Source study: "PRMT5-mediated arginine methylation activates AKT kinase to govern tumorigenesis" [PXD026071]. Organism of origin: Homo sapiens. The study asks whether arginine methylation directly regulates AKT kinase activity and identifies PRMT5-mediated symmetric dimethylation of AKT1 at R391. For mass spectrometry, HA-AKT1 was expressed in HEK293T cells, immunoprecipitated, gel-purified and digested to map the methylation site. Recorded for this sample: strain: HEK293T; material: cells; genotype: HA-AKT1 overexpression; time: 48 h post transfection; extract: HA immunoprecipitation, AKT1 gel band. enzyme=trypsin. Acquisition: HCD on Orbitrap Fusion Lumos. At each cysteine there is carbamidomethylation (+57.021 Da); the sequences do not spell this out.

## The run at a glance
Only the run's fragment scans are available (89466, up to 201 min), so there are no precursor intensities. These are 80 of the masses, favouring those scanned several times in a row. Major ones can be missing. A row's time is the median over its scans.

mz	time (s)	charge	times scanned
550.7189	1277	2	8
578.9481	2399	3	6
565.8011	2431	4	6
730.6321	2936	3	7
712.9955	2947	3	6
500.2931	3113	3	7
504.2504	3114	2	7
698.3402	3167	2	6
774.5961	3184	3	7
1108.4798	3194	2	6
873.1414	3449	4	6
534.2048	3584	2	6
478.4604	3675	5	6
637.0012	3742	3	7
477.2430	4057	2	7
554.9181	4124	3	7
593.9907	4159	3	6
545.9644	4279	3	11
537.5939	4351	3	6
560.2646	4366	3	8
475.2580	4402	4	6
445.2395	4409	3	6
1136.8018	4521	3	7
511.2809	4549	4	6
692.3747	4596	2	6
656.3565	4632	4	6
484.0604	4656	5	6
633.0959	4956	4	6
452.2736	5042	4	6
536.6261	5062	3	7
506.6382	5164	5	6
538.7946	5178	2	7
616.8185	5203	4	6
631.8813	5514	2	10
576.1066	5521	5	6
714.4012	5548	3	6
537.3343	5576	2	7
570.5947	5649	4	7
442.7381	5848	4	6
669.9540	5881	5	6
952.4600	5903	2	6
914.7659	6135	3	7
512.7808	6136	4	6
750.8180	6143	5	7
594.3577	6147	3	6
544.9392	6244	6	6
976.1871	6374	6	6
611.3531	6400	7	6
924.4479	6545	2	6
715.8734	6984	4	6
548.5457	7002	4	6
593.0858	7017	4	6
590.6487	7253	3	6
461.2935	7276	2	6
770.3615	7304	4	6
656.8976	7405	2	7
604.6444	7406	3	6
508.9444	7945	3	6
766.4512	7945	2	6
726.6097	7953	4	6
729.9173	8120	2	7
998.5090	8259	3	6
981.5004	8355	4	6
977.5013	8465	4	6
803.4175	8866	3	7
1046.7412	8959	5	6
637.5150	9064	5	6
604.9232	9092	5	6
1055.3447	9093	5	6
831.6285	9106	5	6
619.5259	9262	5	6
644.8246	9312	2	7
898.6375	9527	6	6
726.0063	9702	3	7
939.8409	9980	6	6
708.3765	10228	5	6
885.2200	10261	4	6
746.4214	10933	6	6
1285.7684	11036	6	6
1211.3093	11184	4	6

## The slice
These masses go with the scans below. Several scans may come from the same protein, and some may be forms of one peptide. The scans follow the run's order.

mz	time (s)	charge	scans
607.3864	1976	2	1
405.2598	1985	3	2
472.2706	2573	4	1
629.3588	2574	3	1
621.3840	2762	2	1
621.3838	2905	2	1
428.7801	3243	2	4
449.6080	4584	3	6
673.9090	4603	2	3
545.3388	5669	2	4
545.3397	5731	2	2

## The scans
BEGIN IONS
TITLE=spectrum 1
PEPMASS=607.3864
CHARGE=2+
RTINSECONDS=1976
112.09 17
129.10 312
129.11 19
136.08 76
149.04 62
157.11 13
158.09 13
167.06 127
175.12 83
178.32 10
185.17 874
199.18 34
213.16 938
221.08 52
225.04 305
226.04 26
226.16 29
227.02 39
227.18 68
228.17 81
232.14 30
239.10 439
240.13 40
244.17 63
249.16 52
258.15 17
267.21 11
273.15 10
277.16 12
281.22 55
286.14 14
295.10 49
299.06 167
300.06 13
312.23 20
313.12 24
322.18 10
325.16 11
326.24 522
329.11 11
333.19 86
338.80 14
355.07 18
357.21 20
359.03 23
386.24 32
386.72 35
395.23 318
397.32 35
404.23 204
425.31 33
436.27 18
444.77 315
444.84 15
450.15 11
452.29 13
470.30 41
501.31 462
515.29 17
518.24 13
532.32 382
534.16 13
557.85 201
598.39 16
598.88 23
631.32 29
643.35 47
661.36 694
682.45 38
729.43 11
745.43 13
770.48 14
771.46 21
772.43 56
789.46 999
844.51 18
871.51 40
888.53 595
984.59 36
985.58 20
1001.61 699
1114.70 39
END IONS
Fragment annotation: 175.12 is y1, 232.14 is y2, 333.19 is y3, 404.23 is y4, 532.32 is y5, 661.36 is y6, 789.46 is y7, 395.23 is y7++, 888.53 is y8, 444.77 is y8++, 1001.61 is y9, 501.31 is y9++, 1114.70 is y10, 557.85 is y10++, 213.16 is b2, 326.24 is b3, 425.31 is b4, 682.45 is b6, 157.11 is y1-H2O, 158.09 is y1-NH3, 515.29 is y5-NH3, 643.35 is y6-H2O, 322.18 is y6-H2O++, 771.46 is y7-H2O, 772.43 is y7-NH3, 386.72 is y7-NH3++, 871.51 is y8-NH3, 984.59 is y9-NH3, 185.17 is a2, 397.32 is a4, 598.88 is precursor-NH3++, 199.18 is int(IL-CO), 227.18 is int(IL), 228.17 is int(VK), 240.13 is int(KE-H2O), 258.15 is int(KE), 357.21 is int(VKE), 386.24 is int(KEK), 470.30 is int(LVKE), 112.09 is imm(R-NH3), 129.11 is imm(R)
Ranked matches:
1. VILVKEKATGR	very high

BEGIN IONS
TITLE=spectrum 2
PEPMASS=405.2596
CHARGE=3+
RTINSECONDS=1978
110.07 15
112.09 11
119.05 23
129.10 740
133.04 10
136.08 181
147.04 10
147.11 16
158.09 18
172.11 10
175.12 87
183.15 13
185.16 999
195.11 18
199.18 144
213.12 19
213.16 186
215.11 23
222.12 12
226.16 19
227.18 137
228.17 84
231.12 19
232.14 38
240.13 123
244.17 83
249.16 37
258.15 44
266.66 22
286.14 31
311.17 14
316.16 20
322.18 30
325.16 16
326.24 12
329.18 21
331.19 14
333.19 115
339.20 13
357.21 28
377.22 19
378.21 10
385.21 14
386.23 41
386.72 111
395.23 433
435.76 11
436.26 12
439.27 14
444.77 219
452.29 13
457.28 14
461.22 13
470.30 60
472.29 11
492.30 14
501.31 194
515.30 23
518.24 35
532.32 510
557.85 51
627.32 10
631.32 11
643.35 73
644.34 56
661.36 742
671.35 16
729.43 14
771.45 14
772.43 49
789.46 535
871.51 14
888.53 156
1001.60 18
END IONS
The same neutral mass as scan 1, at another charge and at about the same time. Shared peaks include that scan's y6, y7, y7++, y8, y8++, y9, y9++ and y10++.
Fragment annotation: 175.12 is y1, 232.14 is y2, 333.19 is y3, 532.32 is y5, 266.66 is y5++, 661.36 is y6, 331.19 is y6++, 789.46 is y7, 395.23 is y7++, 888.53 is y8, 444.77 is y8++, 1001.60 is y9, 501.31 is y9++, 557.85 is y10++, 213.16 is b2, 326.24 is b3, 158.09 is y1-NH3, 215.11 is y2-NH3, 316.16 is y3-NH3, 515.30 is y5-NH3, 643.35 is y6-H2O, 322.18 is y6-H2O++, 771.45 is y7-H2O, 772.43 is y7-NH3, 386.72 is y7-NH3++, 871.51 is y8-NH3, 435.76 is y8-H2O++, 492.30 is y9-H2O++, 185.16 is a2, 199.18 is int(IL-CO), 227.18 is int(IL), 228.17 is int(VK), 240.13 is int(KE-H2O), 258.15 is int(KE), 311.17 is int(EKA-H2O), 329.18 is int(EKA), 339.20 is int(VKE-H2O), 357.21 is int(VKE), 457.28 is int(KEKA), 470.30 is int(LVKE), 112.09 is imm(R-NH3)
Ranked matches:
1. VILVKEKATGR	very high

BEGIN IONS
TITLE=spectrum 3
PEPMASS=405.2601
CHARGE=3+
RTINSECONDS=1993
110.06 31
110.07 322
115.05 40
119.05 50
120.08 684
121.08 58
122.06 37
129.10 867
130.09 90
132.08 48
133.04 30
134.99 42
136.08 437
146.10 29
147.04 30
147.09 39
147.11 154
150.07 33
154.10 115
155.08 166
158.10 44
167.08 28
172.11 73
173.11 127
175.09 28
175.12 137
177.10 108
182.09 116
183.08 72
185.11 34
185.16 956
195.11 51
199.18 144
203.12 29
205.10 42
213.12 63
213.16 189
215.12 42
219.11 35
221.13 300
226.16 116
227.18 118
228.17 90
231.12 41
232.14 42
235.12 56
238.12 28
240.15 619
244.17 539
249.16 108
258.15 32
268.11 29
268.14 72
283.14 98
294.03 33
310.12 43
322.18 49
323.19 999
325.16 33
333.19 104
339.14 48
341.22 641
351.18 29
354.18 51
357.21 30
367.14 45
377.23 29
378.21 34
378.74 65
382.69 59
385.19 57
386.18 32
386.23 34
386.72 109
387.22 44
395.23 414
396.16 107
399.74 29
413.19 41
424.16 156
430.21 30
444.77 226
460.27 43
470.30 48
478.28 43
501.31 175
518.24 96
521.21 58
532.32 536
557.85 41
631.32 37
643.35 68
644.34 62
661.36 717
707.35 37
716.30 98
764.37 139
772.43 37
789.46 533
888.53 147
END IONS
The same neutral mass as scan 1, in a different charge state and at about the same time. The peaks in common include scan 1's y5, y6, y7, y7++, y8, y8++, y9++ and y10++.
Fragment annotation: 175.12 is y1, 232.14 is y2, 333.19 is y3, 532.32 is y5, 661.36 is y6, 789.46 is y7, 395.23 is y7++, 888.53 is y8, 444.77 is y8++, 501.31 is y9++, 557.85 is y10++, 213.16 is b2, 158.10 is y1-NH3, 215.12 is y2-NH3, 643.35 is y6-H2O, 644.34 is y6-NH3, 322.18 is y6-H2O++, 772.43 is y7-NH3, 386.23 is y7-H2O++, 386.72 is y7-NH3++, 185.16 is a2, 357.21 is int(VKE), 470.30 is int(LVKE)
Ranked matches:
1. VILVKEKATGR	very high

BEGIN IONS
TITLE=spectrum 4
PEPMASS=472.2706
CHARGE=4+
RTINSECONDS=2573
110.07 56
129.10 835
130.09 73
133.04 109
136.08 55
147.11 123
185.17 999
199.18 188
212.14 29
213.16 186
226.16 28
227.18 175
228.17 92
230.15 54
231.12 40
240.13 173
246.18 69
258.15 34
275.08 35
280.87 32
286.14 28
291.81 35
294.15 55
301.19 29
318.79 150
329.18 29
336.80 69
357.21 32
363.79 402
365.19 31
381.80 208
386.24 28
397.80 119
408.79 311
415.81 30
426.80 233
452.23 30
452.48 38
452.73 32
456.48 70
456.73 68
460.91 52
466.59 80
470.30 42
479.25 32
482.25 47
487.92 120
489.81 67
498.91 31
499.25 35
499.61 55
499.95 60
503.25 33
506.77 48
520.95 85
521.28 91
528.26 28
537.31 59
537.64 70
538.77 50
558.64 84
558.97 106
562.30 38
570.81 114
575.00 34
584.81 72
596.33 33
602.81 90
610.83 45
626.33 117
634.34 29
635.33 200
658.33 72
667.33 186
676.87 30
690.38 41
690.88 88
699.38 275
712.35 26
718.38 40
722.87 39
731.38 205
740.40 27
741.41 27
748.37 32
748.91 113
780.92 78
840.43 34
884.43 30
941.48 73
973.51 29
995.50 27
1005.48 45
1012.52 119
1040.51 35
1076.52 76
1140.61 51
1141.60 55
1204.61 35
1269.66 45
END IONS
Relative to scan 3, the neutral mass is about 672.29 Da heavier. Shared peaks include that scan's b2. Shifted by that mass, divided by the ion's charge: that scan's y3 to 1005.48 (y8 here), y5 to 1204.61 (y10 here), y7++ to 731.38 (y12++ here), y8++ to 780.92 (y13++ here).
Fragment annotation: 147.11 is y1, 294.15 is y2, 365.19 is y3, 452.73 is y7++, 1005.48 is y8, 503.25 is y8++, 1076.52 is y9, 538.77 is y9++, 1204.61 is y10, 602.81 is y10++, 667.33 is y11++, 731.38 is y12++, 487.92 is y12+++, 780.92 is y13++, 520.95 is y13+++, 558.64 is y14+++, 596.33 is y15+++, 213.16 is b2, 129.10 is y1-H2O, 130.09 is y1-NH3, 230.15 is y2-CH4SO, 301.19 is y3-CH4SO, 840.43 is y7-CH4SO, 941.48 is y8-CH4SO, 1012.52 is y9-CH4SO, 506.77 is y9-CH4SO++, 1140.61 is y10-CH4SO, 570.81 is y10-CH4SO++, 1269.66 is y11-CH4SO, 635.33 is y11-CH4SO++, 658.33 is y11-H2O++, 699.38 is y12-CH4SO++, 722.87 is y12-NH3++, 748.91 is y13-CH4SO++, 185.17 is a2, 329.18 is int(EKA), 357.21 is int(VKE), 386.24 is int(KEK), 470.30 is int(LVKE), 136.08 is imm(Y), 521.28 is y13+++ isotope, 558.97 is y14+++ isotope
Ranked matches:
1. VILVKEKATGRYYAM[+15.9949]K	very high

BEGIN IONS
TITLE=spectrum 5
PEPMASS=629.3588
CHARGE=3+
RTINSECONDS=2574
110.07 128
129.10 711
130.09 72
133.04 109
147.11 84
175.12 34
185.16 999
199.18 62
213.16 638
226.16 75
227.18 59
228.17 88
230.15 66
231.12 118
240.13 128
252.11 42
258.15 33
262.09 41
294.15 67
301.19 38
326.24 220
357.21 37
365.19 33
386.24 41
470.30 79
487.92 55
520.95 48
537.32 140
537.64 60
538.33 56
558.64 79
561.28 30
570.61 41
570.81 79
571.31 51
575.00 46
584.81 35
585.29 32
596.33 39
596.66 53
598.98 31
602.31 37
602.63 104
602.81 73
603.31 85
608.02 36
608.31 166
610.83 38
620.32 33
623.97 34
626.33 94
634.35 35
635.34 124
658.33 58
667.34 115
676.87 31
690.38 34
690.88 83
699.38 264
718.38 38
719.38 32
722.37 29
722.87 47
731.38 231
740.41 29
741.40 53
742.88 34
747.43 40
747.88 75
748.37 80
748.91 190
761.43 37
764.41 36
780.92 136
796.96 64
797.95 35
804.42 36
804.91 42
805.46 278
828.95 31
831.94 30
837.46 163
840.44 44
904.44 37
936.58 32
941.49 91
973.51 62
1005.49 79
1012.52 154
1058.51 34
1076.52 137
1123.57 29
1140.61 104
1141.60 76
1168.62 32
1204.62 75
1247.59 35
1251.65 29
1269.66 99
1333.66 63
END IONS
Same neutral mass as scan 4, at another charge and at about the same time. The peaks in common include that scan's y9, y10, y10++, y11++, y12++, y13++, y13+++ and y14+++.
Fragment annotation: 147.11 is y1, 294.15 is y2, 365.19 is y3, 904.44 is y7, 1005.49 is y8, 1076.52 is y9, 1204.62 is y10, 602.81 is y10++, 1333.66 is y11, 667.34 is y11++, 731.38 is y12++, 780.92 is y13++, 520.95 is y13+++, 837.46 is y14++, 558.64 is y14+++, 213.16 is b2, 326.24 is b3, 796.96 is b14++, 129.10 is y1-H2O, 130.09 is y1-NH3, 230.15 is y2-CH4SO, 301.19 is y3-CH4SO, 840.44 is y7-CH4SO, 941.49 is y8-CH4SO, 1012.52 is y9-CH4SO, 1058.51 is y9-H2O, 1140.61 is y10-CH4SO, 570.81 is y10-CH4SO++, 1269.66 is y11-CH4SO, 635.34 is y11-CH4SO++, 658.33 is y11-H2O++, 699.38 is y12-CH4SO++, 722.87 is y12-NH3++, 748.91 is y13-CH4SO++, 805.46 is y14-CH4SO++, 828.95 is y14-NH3++, 185.16 is a2, 608.02 is precursor-CH4SO+++, 357.21 is int(VKE), 386.24 is int(KEK), 470.30 is int(LVKE)
Ranked matches:
1. VILVKEKATGRYYAM[+15.9949]K	very high

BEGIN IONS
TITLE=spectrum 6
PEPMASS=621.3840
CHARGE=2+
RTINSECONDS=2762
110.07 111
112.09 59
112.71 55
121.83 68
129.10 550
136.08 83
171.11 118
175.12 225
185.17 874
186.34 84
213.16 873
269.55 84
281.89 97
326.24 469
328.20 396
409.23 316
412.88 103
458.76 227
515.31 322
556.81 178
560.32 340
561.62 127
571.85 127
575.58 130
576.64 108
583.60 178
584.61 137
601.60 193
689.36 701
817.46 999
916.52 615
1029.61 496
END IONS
Relative to scan 3, the neutral mass is about 27.99 Da heavier. Recurring here: that scan's b2 and y1. Moved by the same mass, divided by the ion's charge: scan 3's y5 to 560.32, y6 to 689.36, y7 to 817.46, y7++ to 409.23, y8 to 916.52.
Fragment annotation: 175.12 is y1, 560.32 is y5, 689.36 is y6, 817.46 is y7, 409.23 is y7++, 916.52 is y8, 458.76 is y8++, 1029.61 is y9, 515.31 is y9++, 571.85 is y10++, 213.16 is b2, 326.24 is b3, 185.17 is a2, 112.09 is imm(R-NH3)
Ranked matches:
1. VILVKEK[+27.9949]ATGR	moderate
2. VILVKEKAT[+27.9949]GR	very low
The fragments leave the site open.

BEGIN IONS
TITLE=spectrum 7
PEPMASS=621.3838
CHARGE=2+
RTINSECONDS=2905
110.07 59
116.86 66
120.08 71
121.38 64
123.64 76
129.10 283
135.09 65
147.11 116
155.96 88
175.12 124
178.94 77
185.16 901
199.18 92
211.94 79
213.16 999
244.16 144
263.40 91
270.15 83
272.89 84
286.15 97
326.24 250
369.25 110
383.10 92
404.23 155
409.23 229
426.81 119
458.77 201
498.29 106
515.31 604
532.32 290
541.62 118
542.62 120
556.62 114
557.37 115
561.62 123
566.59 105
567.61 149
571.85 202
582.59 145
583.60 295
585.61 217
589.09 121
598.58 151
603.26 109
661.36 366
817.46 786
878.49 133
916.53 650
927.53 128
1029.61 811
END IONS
Compared with scan 3, this peptide measures about 27.99 Da heavier. Shared peaks include scan 3's b2, y1, y5 and y6. Shifted by that mass, divided by the ion's charge: scan 3's y7 to 817.46, y7++ to 409.23, y8 to 916.53, y8++ to 458.77, y9++ to 515.31.
Fragment annotation: 175.12 is y1, 404.23 is y4, 532.32 is y5, 661.36 is y6, 817.46 is y7, 409.23 is y7++, 916.53 is y8, 458.77 is y8++, 1029.61 is y9, 515.31 is y9++, 571.85 is y10++, 213.16 is b2, 326.24 is b3, 185.16 is a2, 369.25 is int(LVK[+27.9949]), 498.29 is int(LVK[+27.9949]E)
Ranked matches:
1. VILVK[+27.9949]EKATGR	high

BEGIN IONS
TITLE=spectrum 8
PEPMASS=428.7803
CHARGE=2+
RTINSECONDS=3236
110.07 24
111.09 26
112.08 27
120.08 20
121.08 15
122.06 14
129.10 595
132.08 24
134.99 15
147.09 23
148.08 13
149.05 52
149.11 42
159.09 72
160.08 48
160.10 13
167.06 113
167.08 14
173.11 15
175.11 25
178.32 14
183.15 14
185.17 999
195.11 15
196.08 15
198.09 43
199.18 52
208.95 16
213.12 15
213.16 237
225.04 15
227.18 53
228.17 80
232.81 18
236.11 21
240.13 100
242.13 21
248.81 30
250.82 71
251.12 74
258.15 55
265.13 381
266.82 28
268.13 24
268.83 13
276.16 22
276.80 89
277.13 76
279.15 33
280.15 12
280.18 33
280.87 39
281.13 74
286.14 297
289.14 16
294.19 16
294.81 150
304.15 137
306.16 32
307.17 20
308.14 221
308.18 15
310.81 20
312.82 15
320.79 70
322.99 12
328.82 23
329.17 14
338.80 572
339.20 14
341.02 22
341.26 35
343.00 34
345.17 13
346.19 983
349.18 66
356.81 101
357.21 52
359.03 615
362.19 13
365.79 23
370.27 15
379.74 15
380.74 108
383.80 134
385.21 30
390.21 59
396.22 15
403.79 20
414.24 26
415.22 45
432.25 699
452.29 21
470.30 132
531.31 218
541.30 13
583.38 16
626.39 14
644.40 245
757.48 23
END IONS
Compared with scan 7, the neutral mass is about 385.21 Da lighter. Recurring here: scan 7's b2. Shifted by that mass: scan 7's y6 to 276.16 (y2 here), y7 to 432.25 (y3 here), y8 to 531.31 (y4 here), y9 to 644.40 (y5 here).
Fragment annotation: 276.16 is y2, 432.25 is y3, 531.31 is y4, 644.40 is y5, 757.48 is y6, 213.16 is b2, 129.10 is y1-H2O, 258.15 is y2-H2O, 414.24 is y3-H2O, 415.22 is y3-NH3, 626.39 is y5-H2O, 185.17 is a2, 385.21 is int(VK[+27.9949]E)
Ranked matches:
1. VILVK[+27.9949]EK	low
2. VILVKEK[+27.9949]	very low
The fragments leave the site open.

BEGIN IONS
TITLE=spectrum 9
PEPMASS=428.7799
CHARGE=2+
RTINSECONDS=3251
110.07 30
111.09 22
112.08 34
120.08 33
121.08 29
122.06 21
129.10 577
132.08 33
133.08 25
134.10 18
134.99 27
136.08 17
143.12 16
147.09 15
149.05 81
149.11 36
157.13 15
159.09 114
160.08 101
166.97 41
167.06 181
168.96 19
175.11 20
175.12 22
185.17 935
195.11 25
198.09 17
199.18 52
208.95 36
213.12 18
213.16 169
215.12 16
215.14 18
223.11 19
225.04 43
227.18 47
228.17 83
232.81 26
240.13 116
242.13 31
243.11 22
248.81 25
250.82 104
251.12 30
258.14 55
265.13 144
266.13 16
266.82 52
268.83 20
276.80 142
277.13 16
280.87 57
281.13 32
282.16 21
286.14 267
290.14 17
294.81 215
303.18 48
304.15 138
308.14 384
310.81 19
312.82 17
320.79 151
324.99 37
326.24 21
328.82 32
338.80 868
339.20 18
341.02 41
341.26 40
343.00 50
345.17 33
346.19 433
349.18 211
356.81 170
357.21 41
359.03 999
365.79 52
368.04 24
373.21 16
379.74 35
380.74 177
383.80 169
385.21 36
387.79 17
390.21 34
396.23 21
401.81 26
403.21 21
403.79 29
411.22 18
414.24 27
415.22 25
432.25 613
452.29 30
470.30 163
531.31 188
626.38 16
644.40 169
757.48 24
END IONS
Fragment annotation: none
Ranked matches: unknown

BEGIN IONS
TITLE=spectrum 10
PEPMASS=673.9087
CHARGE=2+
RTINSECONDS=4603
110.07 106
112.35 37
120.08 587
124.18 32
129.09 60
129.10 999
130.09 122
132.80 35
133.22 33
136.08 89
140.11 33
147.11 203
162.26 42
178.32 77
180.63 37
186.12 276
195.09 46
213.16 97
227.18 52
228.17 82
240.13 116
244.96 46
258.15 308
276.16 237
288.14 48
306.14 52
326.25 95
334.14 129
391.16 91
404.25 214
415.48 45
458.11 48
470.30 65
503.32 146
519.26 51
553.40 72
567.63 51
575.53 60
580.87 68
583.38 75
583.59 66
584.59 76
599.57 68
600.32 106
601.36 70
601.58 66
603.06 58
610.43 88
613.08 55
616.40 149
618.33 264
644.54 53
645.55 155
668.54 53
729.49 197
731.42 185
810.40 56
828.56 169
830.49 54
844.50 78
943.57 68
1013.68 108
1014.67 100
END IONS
Fragment annotation: 147.11 is y1, 276.16 is y2, 404.25 is y3, 503.32 is y4, 616.40 is y5, 729.49 is y6, 828.56 is y7, 1013.68 is y9, 580.87 is y10++, 334.14 is b3, 391.16 is b4, 519.26 is b5, 618.33 is b6, 731.42 is b7, 844.50 is b8, 943.57 is b9, 129.10 is y1-H2O, 130.09 is y1-NH3, 258.15 is y2-H2O, 600.32 is b6-H2O, 306.14 is a3, 186.12 is int(GK), 213.16 is int(VI), 227.18 is int(IL), 228.17 is int(KV), 326.25 is int(VIL), 470.30 is int(LVKE), 120.08 is imm(F)
Ranked matches:
1. [+27.9949]-GTFGKVILVKEK	high

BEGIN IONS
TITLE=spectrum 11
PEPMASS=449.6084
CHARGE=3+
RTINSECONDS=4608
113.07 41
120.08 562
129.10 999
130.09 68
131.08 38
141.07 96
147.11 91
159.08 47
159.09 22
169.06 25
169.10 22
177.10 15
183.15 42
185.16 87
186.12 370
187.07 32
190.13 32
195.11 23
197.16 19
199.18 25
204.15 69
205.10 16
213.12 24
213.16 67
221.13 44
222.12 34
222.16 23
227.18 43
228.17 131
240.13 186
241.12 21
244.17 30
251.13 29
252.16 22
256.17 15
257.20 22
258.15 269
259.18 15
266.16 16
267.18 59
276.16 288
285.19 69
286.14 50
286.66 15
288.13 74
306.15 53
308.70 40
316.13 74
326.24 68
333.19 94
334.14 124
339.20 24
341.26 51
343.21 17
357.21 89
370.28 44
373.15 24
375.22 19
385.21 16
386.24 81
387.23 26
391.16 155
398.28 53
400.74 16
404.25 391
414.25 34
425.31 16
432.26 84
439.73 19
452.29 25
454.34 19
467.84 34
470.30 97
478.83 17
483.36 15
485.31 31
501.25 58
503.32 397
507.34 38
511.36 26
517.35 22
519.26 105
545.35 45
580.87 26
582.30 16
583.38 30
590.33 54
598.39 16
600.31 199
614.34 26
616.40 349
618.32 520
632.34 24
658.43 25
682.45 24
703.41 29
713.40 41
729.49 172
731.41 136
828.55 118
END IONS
The same neutral mass as scan 10, at another charge and at about the same time. The peaks in common include scan 10's y1, y2, y3, y4, y5, y6, y7 and y10++.
Fragment annotation: 147.11 is y1, 276.16 is y2, 404.25 is y3, 503.32 is y4, 252.16 is y4++, 616.40 is y5, 308.70 is y5++, 729.49 is y6, 828.55 is y7, 478.83 is y8++, 507.34 is y9++, 580.87 is y10++, 187.07 is b2, 334.14 is b3, 391.16 is b4, 519.26 is b5, 618.32 is b6, 731.41 is b7, 129.10 is y1-H2O, 130.09 is y1-NH3, 258.15 is y2-H2O, 386.24 is y3-H2O, 485.31 is y4-H2O, 598.39 is y5-H2O, 169.06 is b2-H2O, 316.13 is b3-H2O, 373.15 is b4-H2O, 501.25 is b5-H2O, 251.13 is b5-H2O++, 600.31 is b6-H2O, 713.40 is b7-H2O, 159.08 is a2, 306.15 is a3, 590.33 is a6, 703.41 is a7, 177.10 is int(FG-CO), 185.16 is int(VI-CO), 186.12 is int(GK), 199.18 is int(IL-CO), 205.10 is int(FG), 213.16 is int(VI), 227.18 is int(IL), 228.17 is int(KV), 285.19 is int(GKV), 326.24 is int(VIL), 333.19 is int(FGK), 339.20 is int(VKE-H2O), 341.26 is int(KVI), 357.21 is int(VKE), 398.28 is int(GKVI), 425.31 is int(VILV), 432.26 is int(FGKV), 454.34 is int(KVIL), 470.30 is int(LVKE), 120.08 is imm(F)
Ranked matches:
1. [+27.9949]-GTFGKVILVKEK	high

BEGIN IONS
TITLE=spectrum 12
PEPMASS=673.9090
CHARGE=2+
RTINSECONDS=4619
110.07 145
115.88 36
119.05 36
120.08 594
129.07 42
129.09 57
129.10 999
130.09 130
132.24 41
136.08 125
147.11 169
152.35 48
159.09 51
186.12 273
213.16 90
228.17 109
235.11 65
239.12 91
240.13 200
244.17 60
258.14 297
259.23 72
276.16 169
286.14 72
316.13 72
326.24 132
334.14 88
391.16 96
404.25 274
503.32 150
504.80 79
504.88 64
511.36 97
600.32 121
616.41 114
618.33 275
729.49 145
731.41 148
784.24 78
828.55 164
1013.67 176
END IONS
Same neutral mass as scan 11, in a different charge state and at about the same time. The peaks in common include scan 11's b7, y1, y2, y3, y4, y5, y6 and y7.
Fragment annotation: 147.11 is y1, 276.16 is y2, 404.25 is y3, 503.32 is y4, 616.41 is y5, 729.49 is y6, 828.55 is y7, 1013.67 is y9, 334.14 is b3, 391.16 is b4, 618.33 is b6, 731.41 is b7, 129.10 is y1-H2O, 130.09 is y1-NH3, 258.14 is y2-H2O, 316.13 is b3-H2O, 600.32 is b6-H2O, 186.12 is int(GK), 213.16 is int(VI), 228.17 is int(KV), 326.24 is int(VIL), 120.08 is imm(F)
Ranked matches:
1. [+27.9949]-GTFGKVILVKEK	high

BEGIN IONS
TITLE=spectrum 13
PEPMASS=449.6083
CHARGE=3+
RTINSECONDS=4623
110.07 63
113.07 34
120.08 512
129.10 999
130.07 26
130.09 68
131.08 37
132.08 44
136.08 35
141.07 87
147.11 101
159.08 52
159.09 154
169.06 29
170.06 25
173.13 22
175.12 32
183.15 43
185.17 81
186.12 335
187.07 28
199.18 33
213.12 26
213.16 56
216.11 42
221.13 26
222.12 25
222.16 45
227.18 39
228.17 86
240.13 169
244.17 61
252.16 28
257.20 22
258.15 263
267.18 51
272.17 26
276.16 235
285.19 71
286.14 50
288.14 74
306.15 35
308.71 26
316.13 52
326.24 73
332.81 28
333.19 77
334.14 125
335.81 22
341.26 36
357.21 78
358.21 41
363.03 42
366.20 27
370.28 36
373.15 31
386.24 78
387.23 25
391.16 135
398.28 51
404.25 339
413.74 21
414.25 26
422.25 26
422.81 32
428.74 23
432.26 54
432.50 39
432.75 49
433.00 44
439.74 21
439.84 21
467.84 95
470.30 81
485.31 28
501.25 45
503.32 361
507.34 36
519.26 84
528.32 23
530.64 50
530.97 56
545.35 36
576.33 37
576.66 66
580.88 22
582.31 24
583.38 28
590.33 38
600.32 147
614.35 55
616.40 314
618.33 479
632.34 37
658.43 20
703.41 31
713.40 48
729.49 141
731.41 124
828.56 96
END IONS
The same neutral mass as scan 10, in a different charge state and at about the same time. The peaks in common include that scan's y1, y2, y3, y4, y5, y6, y7 and y10++.
Fragment annotation: 147.11 is y1, 276.16 is y2, 404.25 is y3, 503.32 is y4, 252.16 is y4++, 616.40 is y5, 308.71 is y5++, 729.49 is y6, 828.56 is y7, 507.34 is y9++, 580.88 is y10++, 187.07 is b2, 334.14 is b3, 391.16 is b4, 519.26 is b5, 618.33 is b6, 731.41 is b7, 129.10 is y1-H2O, 130.09 is y1-NH3, 258.15 is y2-H2O, 386.24 is y3-H2O, 485.31 is y4-H2O, 169.06 is b2-H2O, 316.13 is b3-H2O, 373.15 is b4-H2O, 501.25 is b5-H2O, 600.32 is b6-H2O, 713.40 is b7-H2O, 159.08 is a2, 306.15 is a3, 590.33 is a6, 703.41 is a7, 185.17 is int(VI-CO), 186.12 is int(GK), 199.18 is int(IL-CO), 213.16 is int(VI), 227.18 is int(IL), 228.17 is int(KV), 285.19 is int(GKV), 326.24 is int(VIL), 333.19 is int(FGK), 341.26 is int(KVI), 357.21 is int(VKE), 398.28 is int(GKVI), 470.30 is int(LVKE), 120.08 is imm(F)
Ranked matches:
1. [+27.9949]-GTFGKVILVKEK	high

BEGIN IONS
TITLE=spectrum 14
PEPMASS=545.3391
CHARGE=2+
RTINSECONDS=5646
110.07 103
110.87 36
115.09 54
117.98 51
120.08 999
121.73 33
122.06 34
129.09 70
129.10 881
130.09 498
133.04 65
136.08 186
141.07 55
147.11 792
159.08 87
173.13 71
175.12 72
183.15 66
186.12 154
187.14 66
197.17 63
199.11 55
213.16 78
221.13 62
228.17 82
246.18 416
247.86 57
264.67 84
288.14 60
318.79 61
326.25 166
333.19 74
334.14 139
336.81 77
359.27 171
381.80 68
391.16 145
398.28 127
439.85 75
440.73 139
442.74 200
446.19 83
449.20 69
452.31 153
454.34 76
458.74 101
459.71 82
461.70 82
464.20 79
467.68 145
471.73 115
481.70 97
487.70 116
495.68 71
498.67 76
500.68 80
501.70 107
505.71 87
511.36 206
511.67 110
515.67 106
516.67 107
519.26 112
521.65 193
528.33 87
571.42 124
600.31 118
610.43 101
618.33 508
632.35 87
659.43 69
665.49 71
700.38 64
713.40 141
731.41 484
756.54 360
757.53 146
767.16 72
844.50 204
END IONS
Against scan 10, this peptide measures about 257.14 Da lighter. The peaks in common include that scan's b3, b4, b5, b6, b7, b8 and y1. Shifted by that mass, divided by the ion's charge: that scan's y4 to 246.18 (y2 here), y5 to 359.27 (y3 here), y7 to 571.42 (y5 here), y9 to 756.54 (y7 here), y10++ to 452.31 (y8++ here).
Fragment annotation: 147.11 is y1, 246.18 is y2, 359.27 is y3, 571.42 is y5, 756.54 is y7, 452.31 is y8++, 334.14 is b3, 391.16 is b4, 519.26 is b5, 618.33 is b6, 731.41 is b7, 844.50 is b8, 129.10 is y1-H2O, 130.09 is y1-NH3, 228.17 is y2-H2O, 454.34 is y4-H2O, 600.31 is b6-H2O, 713.40 is b7-H2O, 159.08 is a2, 186.12 is int(GK), 213.16 is int(VI), 326.25 is int(VIL), 333.19 is int(FGK), 398.28 is int(GKVI), 120.08 is imm(F)
Ranked matches:
1. [+27.9949]-GTFGKVILVK	high

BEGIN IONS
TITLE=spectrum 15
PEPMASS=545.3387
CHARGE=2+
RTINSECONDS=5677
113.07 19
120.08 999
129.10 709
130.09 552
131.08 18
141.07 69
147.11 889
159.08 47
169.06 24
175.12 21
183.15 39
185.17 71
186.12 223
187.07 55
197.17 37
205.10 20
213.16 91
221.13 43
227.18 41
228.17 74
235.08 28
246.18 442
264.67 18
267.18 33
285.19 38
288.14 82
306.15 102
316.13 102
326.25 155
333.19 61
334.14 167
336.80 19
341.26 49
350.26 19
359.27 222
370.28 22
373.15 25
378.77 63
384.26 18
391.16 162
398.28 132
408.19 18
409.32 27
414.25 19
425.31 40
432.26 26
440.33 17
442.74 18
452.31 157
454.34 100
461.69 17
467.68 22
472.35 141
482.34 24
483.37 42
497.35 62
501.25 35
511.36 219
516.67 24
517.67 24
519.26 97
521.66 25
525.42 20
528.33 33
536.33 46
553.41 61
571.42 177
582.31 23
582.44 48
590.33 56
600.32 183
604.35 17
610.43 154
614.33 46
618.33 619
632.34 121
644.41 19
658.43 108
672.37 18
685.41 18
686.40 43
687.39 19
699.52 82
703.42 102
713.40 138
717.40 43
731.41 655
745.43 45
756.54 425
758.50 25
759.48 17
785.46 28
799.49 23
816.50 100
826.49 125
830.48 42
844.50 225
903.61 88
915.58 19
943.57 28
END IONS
Same precursor as scan 14. Recurring here: that scan's b7, b8, y1, y2, y3, y5, y7 and y8++.
Fragment annotation: 147.11 is y1, 246.18 is y2, 359.27 is y3, 472.35 is y4, 571.42 is y5, 699.52 is y6, 350.26 is y6++, 756.54 is y7, 378.77 is y7++, 903.61 is y8, 452.31 is y8++, 187.07 is b2, 334.14 is b3, 391.16 is b4, 519.26 is b5, 618.33 is b6, 731.41 is b7, 844.50 is b8, 943.57 is b9, 129.10 is y1-H2O, 130.09 is y1-NH3, 228.17 is y2-H2O, 341.26 is y3-H2O, 454.34 is y4-H2O, 169.06 is b2-H2O, 316.13 is b3-H2O, 373.15 is b4-H2O, 501.25 is b5-H2O, 600.32 is b6-H2O, 713.40 is b7-H2O, 826.49 is b8-H2O, 159.08 is a2, 306.15 is a3, 590.33 is a6, 703.42 is a7, 816.50 is a8, 536.33 is precursor-H2O++, 185.17 is int(VI-CO), 186.12 is int(GK), 205.10 is int(FG), 213.16 is int(VI), 227.18 is int(IL), 285.19 is int(GKV), 326.25 is int(VIL), 333.19 is int(FGK), 398.28 is int(GKVI), 425.31 is int(VILV), 432.26 is int(FGKV), 120.08 is imm(F)
Ranked matches:
1. [+27.9949]-GTFGKVILVK	high

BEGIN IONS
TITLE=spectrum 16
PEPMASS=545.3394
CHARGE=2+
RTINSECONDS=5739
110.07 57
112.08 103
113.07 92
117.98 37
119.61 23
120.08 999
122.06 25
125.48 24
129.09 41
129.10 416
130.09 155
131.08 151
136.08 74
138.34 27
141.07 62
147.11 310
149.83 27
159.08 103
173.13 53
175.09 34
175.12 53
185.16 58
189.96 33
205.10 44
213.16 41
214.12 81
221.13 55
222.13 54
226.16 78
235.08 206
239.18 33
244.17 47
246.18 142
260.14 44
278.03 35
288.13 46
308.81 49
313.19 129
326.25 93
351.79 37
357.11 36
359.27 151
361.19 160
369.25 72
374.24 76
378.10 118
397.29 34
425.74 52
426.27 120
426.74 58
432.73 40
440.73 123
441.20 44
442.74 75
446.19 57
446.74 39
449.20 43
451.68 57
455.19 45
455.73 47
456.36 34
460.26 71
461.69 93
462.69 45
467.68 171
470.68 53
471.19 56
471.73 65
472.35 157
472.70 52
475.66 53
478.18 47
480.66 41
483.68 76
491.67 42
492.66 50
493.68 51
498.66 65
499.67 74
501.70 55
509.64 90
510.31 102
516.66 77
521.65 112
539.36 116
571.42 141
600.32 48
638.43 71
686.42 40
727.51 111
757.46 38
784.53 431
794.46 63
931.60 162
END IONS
The same precursor as scan 14, but 2 min later. A modification may sit on another residue here, which would move the fragments between the two sites. The peaks in common include scan 14's y1, y2, y3 and y5.
Fragment annotation: 147.11 is y1, 246.18 is y2, 359.27 is y3, 472.35 is y4, 571.42 is y5, 727.51 is y6, 784.53 is y7, 931.60 is y8, 159.08 is b2, 129.10 is y1-H2O, 130.09 is y1-NH3, 141.07 is b2-H2O, 288.13 is b3-H2O, 131.08 is a2, 313.19 is int(GK[+27.9949]V), 326.25 is int(VIL), 361.19 is int(FGK[+27.9949]), 369.25 is int(K[+27.9949]VI), 426.27 is int(GK[+27.9949]VI), 460.26 is int(FGK[+27.9949]V), 120.08 is imm(F)
Ranked matches:
1. GTFGK[+27.9949]VILVK	high

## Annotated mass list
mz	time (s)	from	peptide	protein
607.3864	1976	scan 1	VILVKEKATGR	AKT1
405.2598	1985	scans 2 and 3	VILVKEKATGR	AKT1
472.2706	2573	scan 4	VILVKEKATGRYYAM[+15.9949]K	AKT1
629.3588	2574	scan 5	VILVKEKATGRYYAM[+15.9949]K	AKT1
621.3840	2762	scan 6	VILVKEK[+27.9949]ATGR (site uncertain)	AKT1
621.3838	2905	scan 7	VILVK[+27.9949]EKATGR	AKT1
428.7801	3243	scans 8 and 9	VILVK[+27.9949]EK (site uncertain)	AKT1
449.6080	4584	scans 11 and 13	[+27.9949]-GTFGKVILVKEK	AKT1
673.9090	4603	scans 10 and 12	[+27.9949]-GTFGKVILVKEK	AKT1
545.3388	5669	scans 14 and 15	[+27.9949]-GTFGKVILVK	AKT1
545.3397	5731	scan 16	GTFGK[+27.9949]VILVK	AKT1

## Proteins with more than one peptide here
- Scans 1, 2, 3, 4, 5, 6, 7, 8, 10, 11, 12, 13, 14, 15 and 16: 5 peptides of RAC-alpha serine/threonine-protein kinase (AKT1, P31749). These scans cover residues 159-179 of its 480 residues.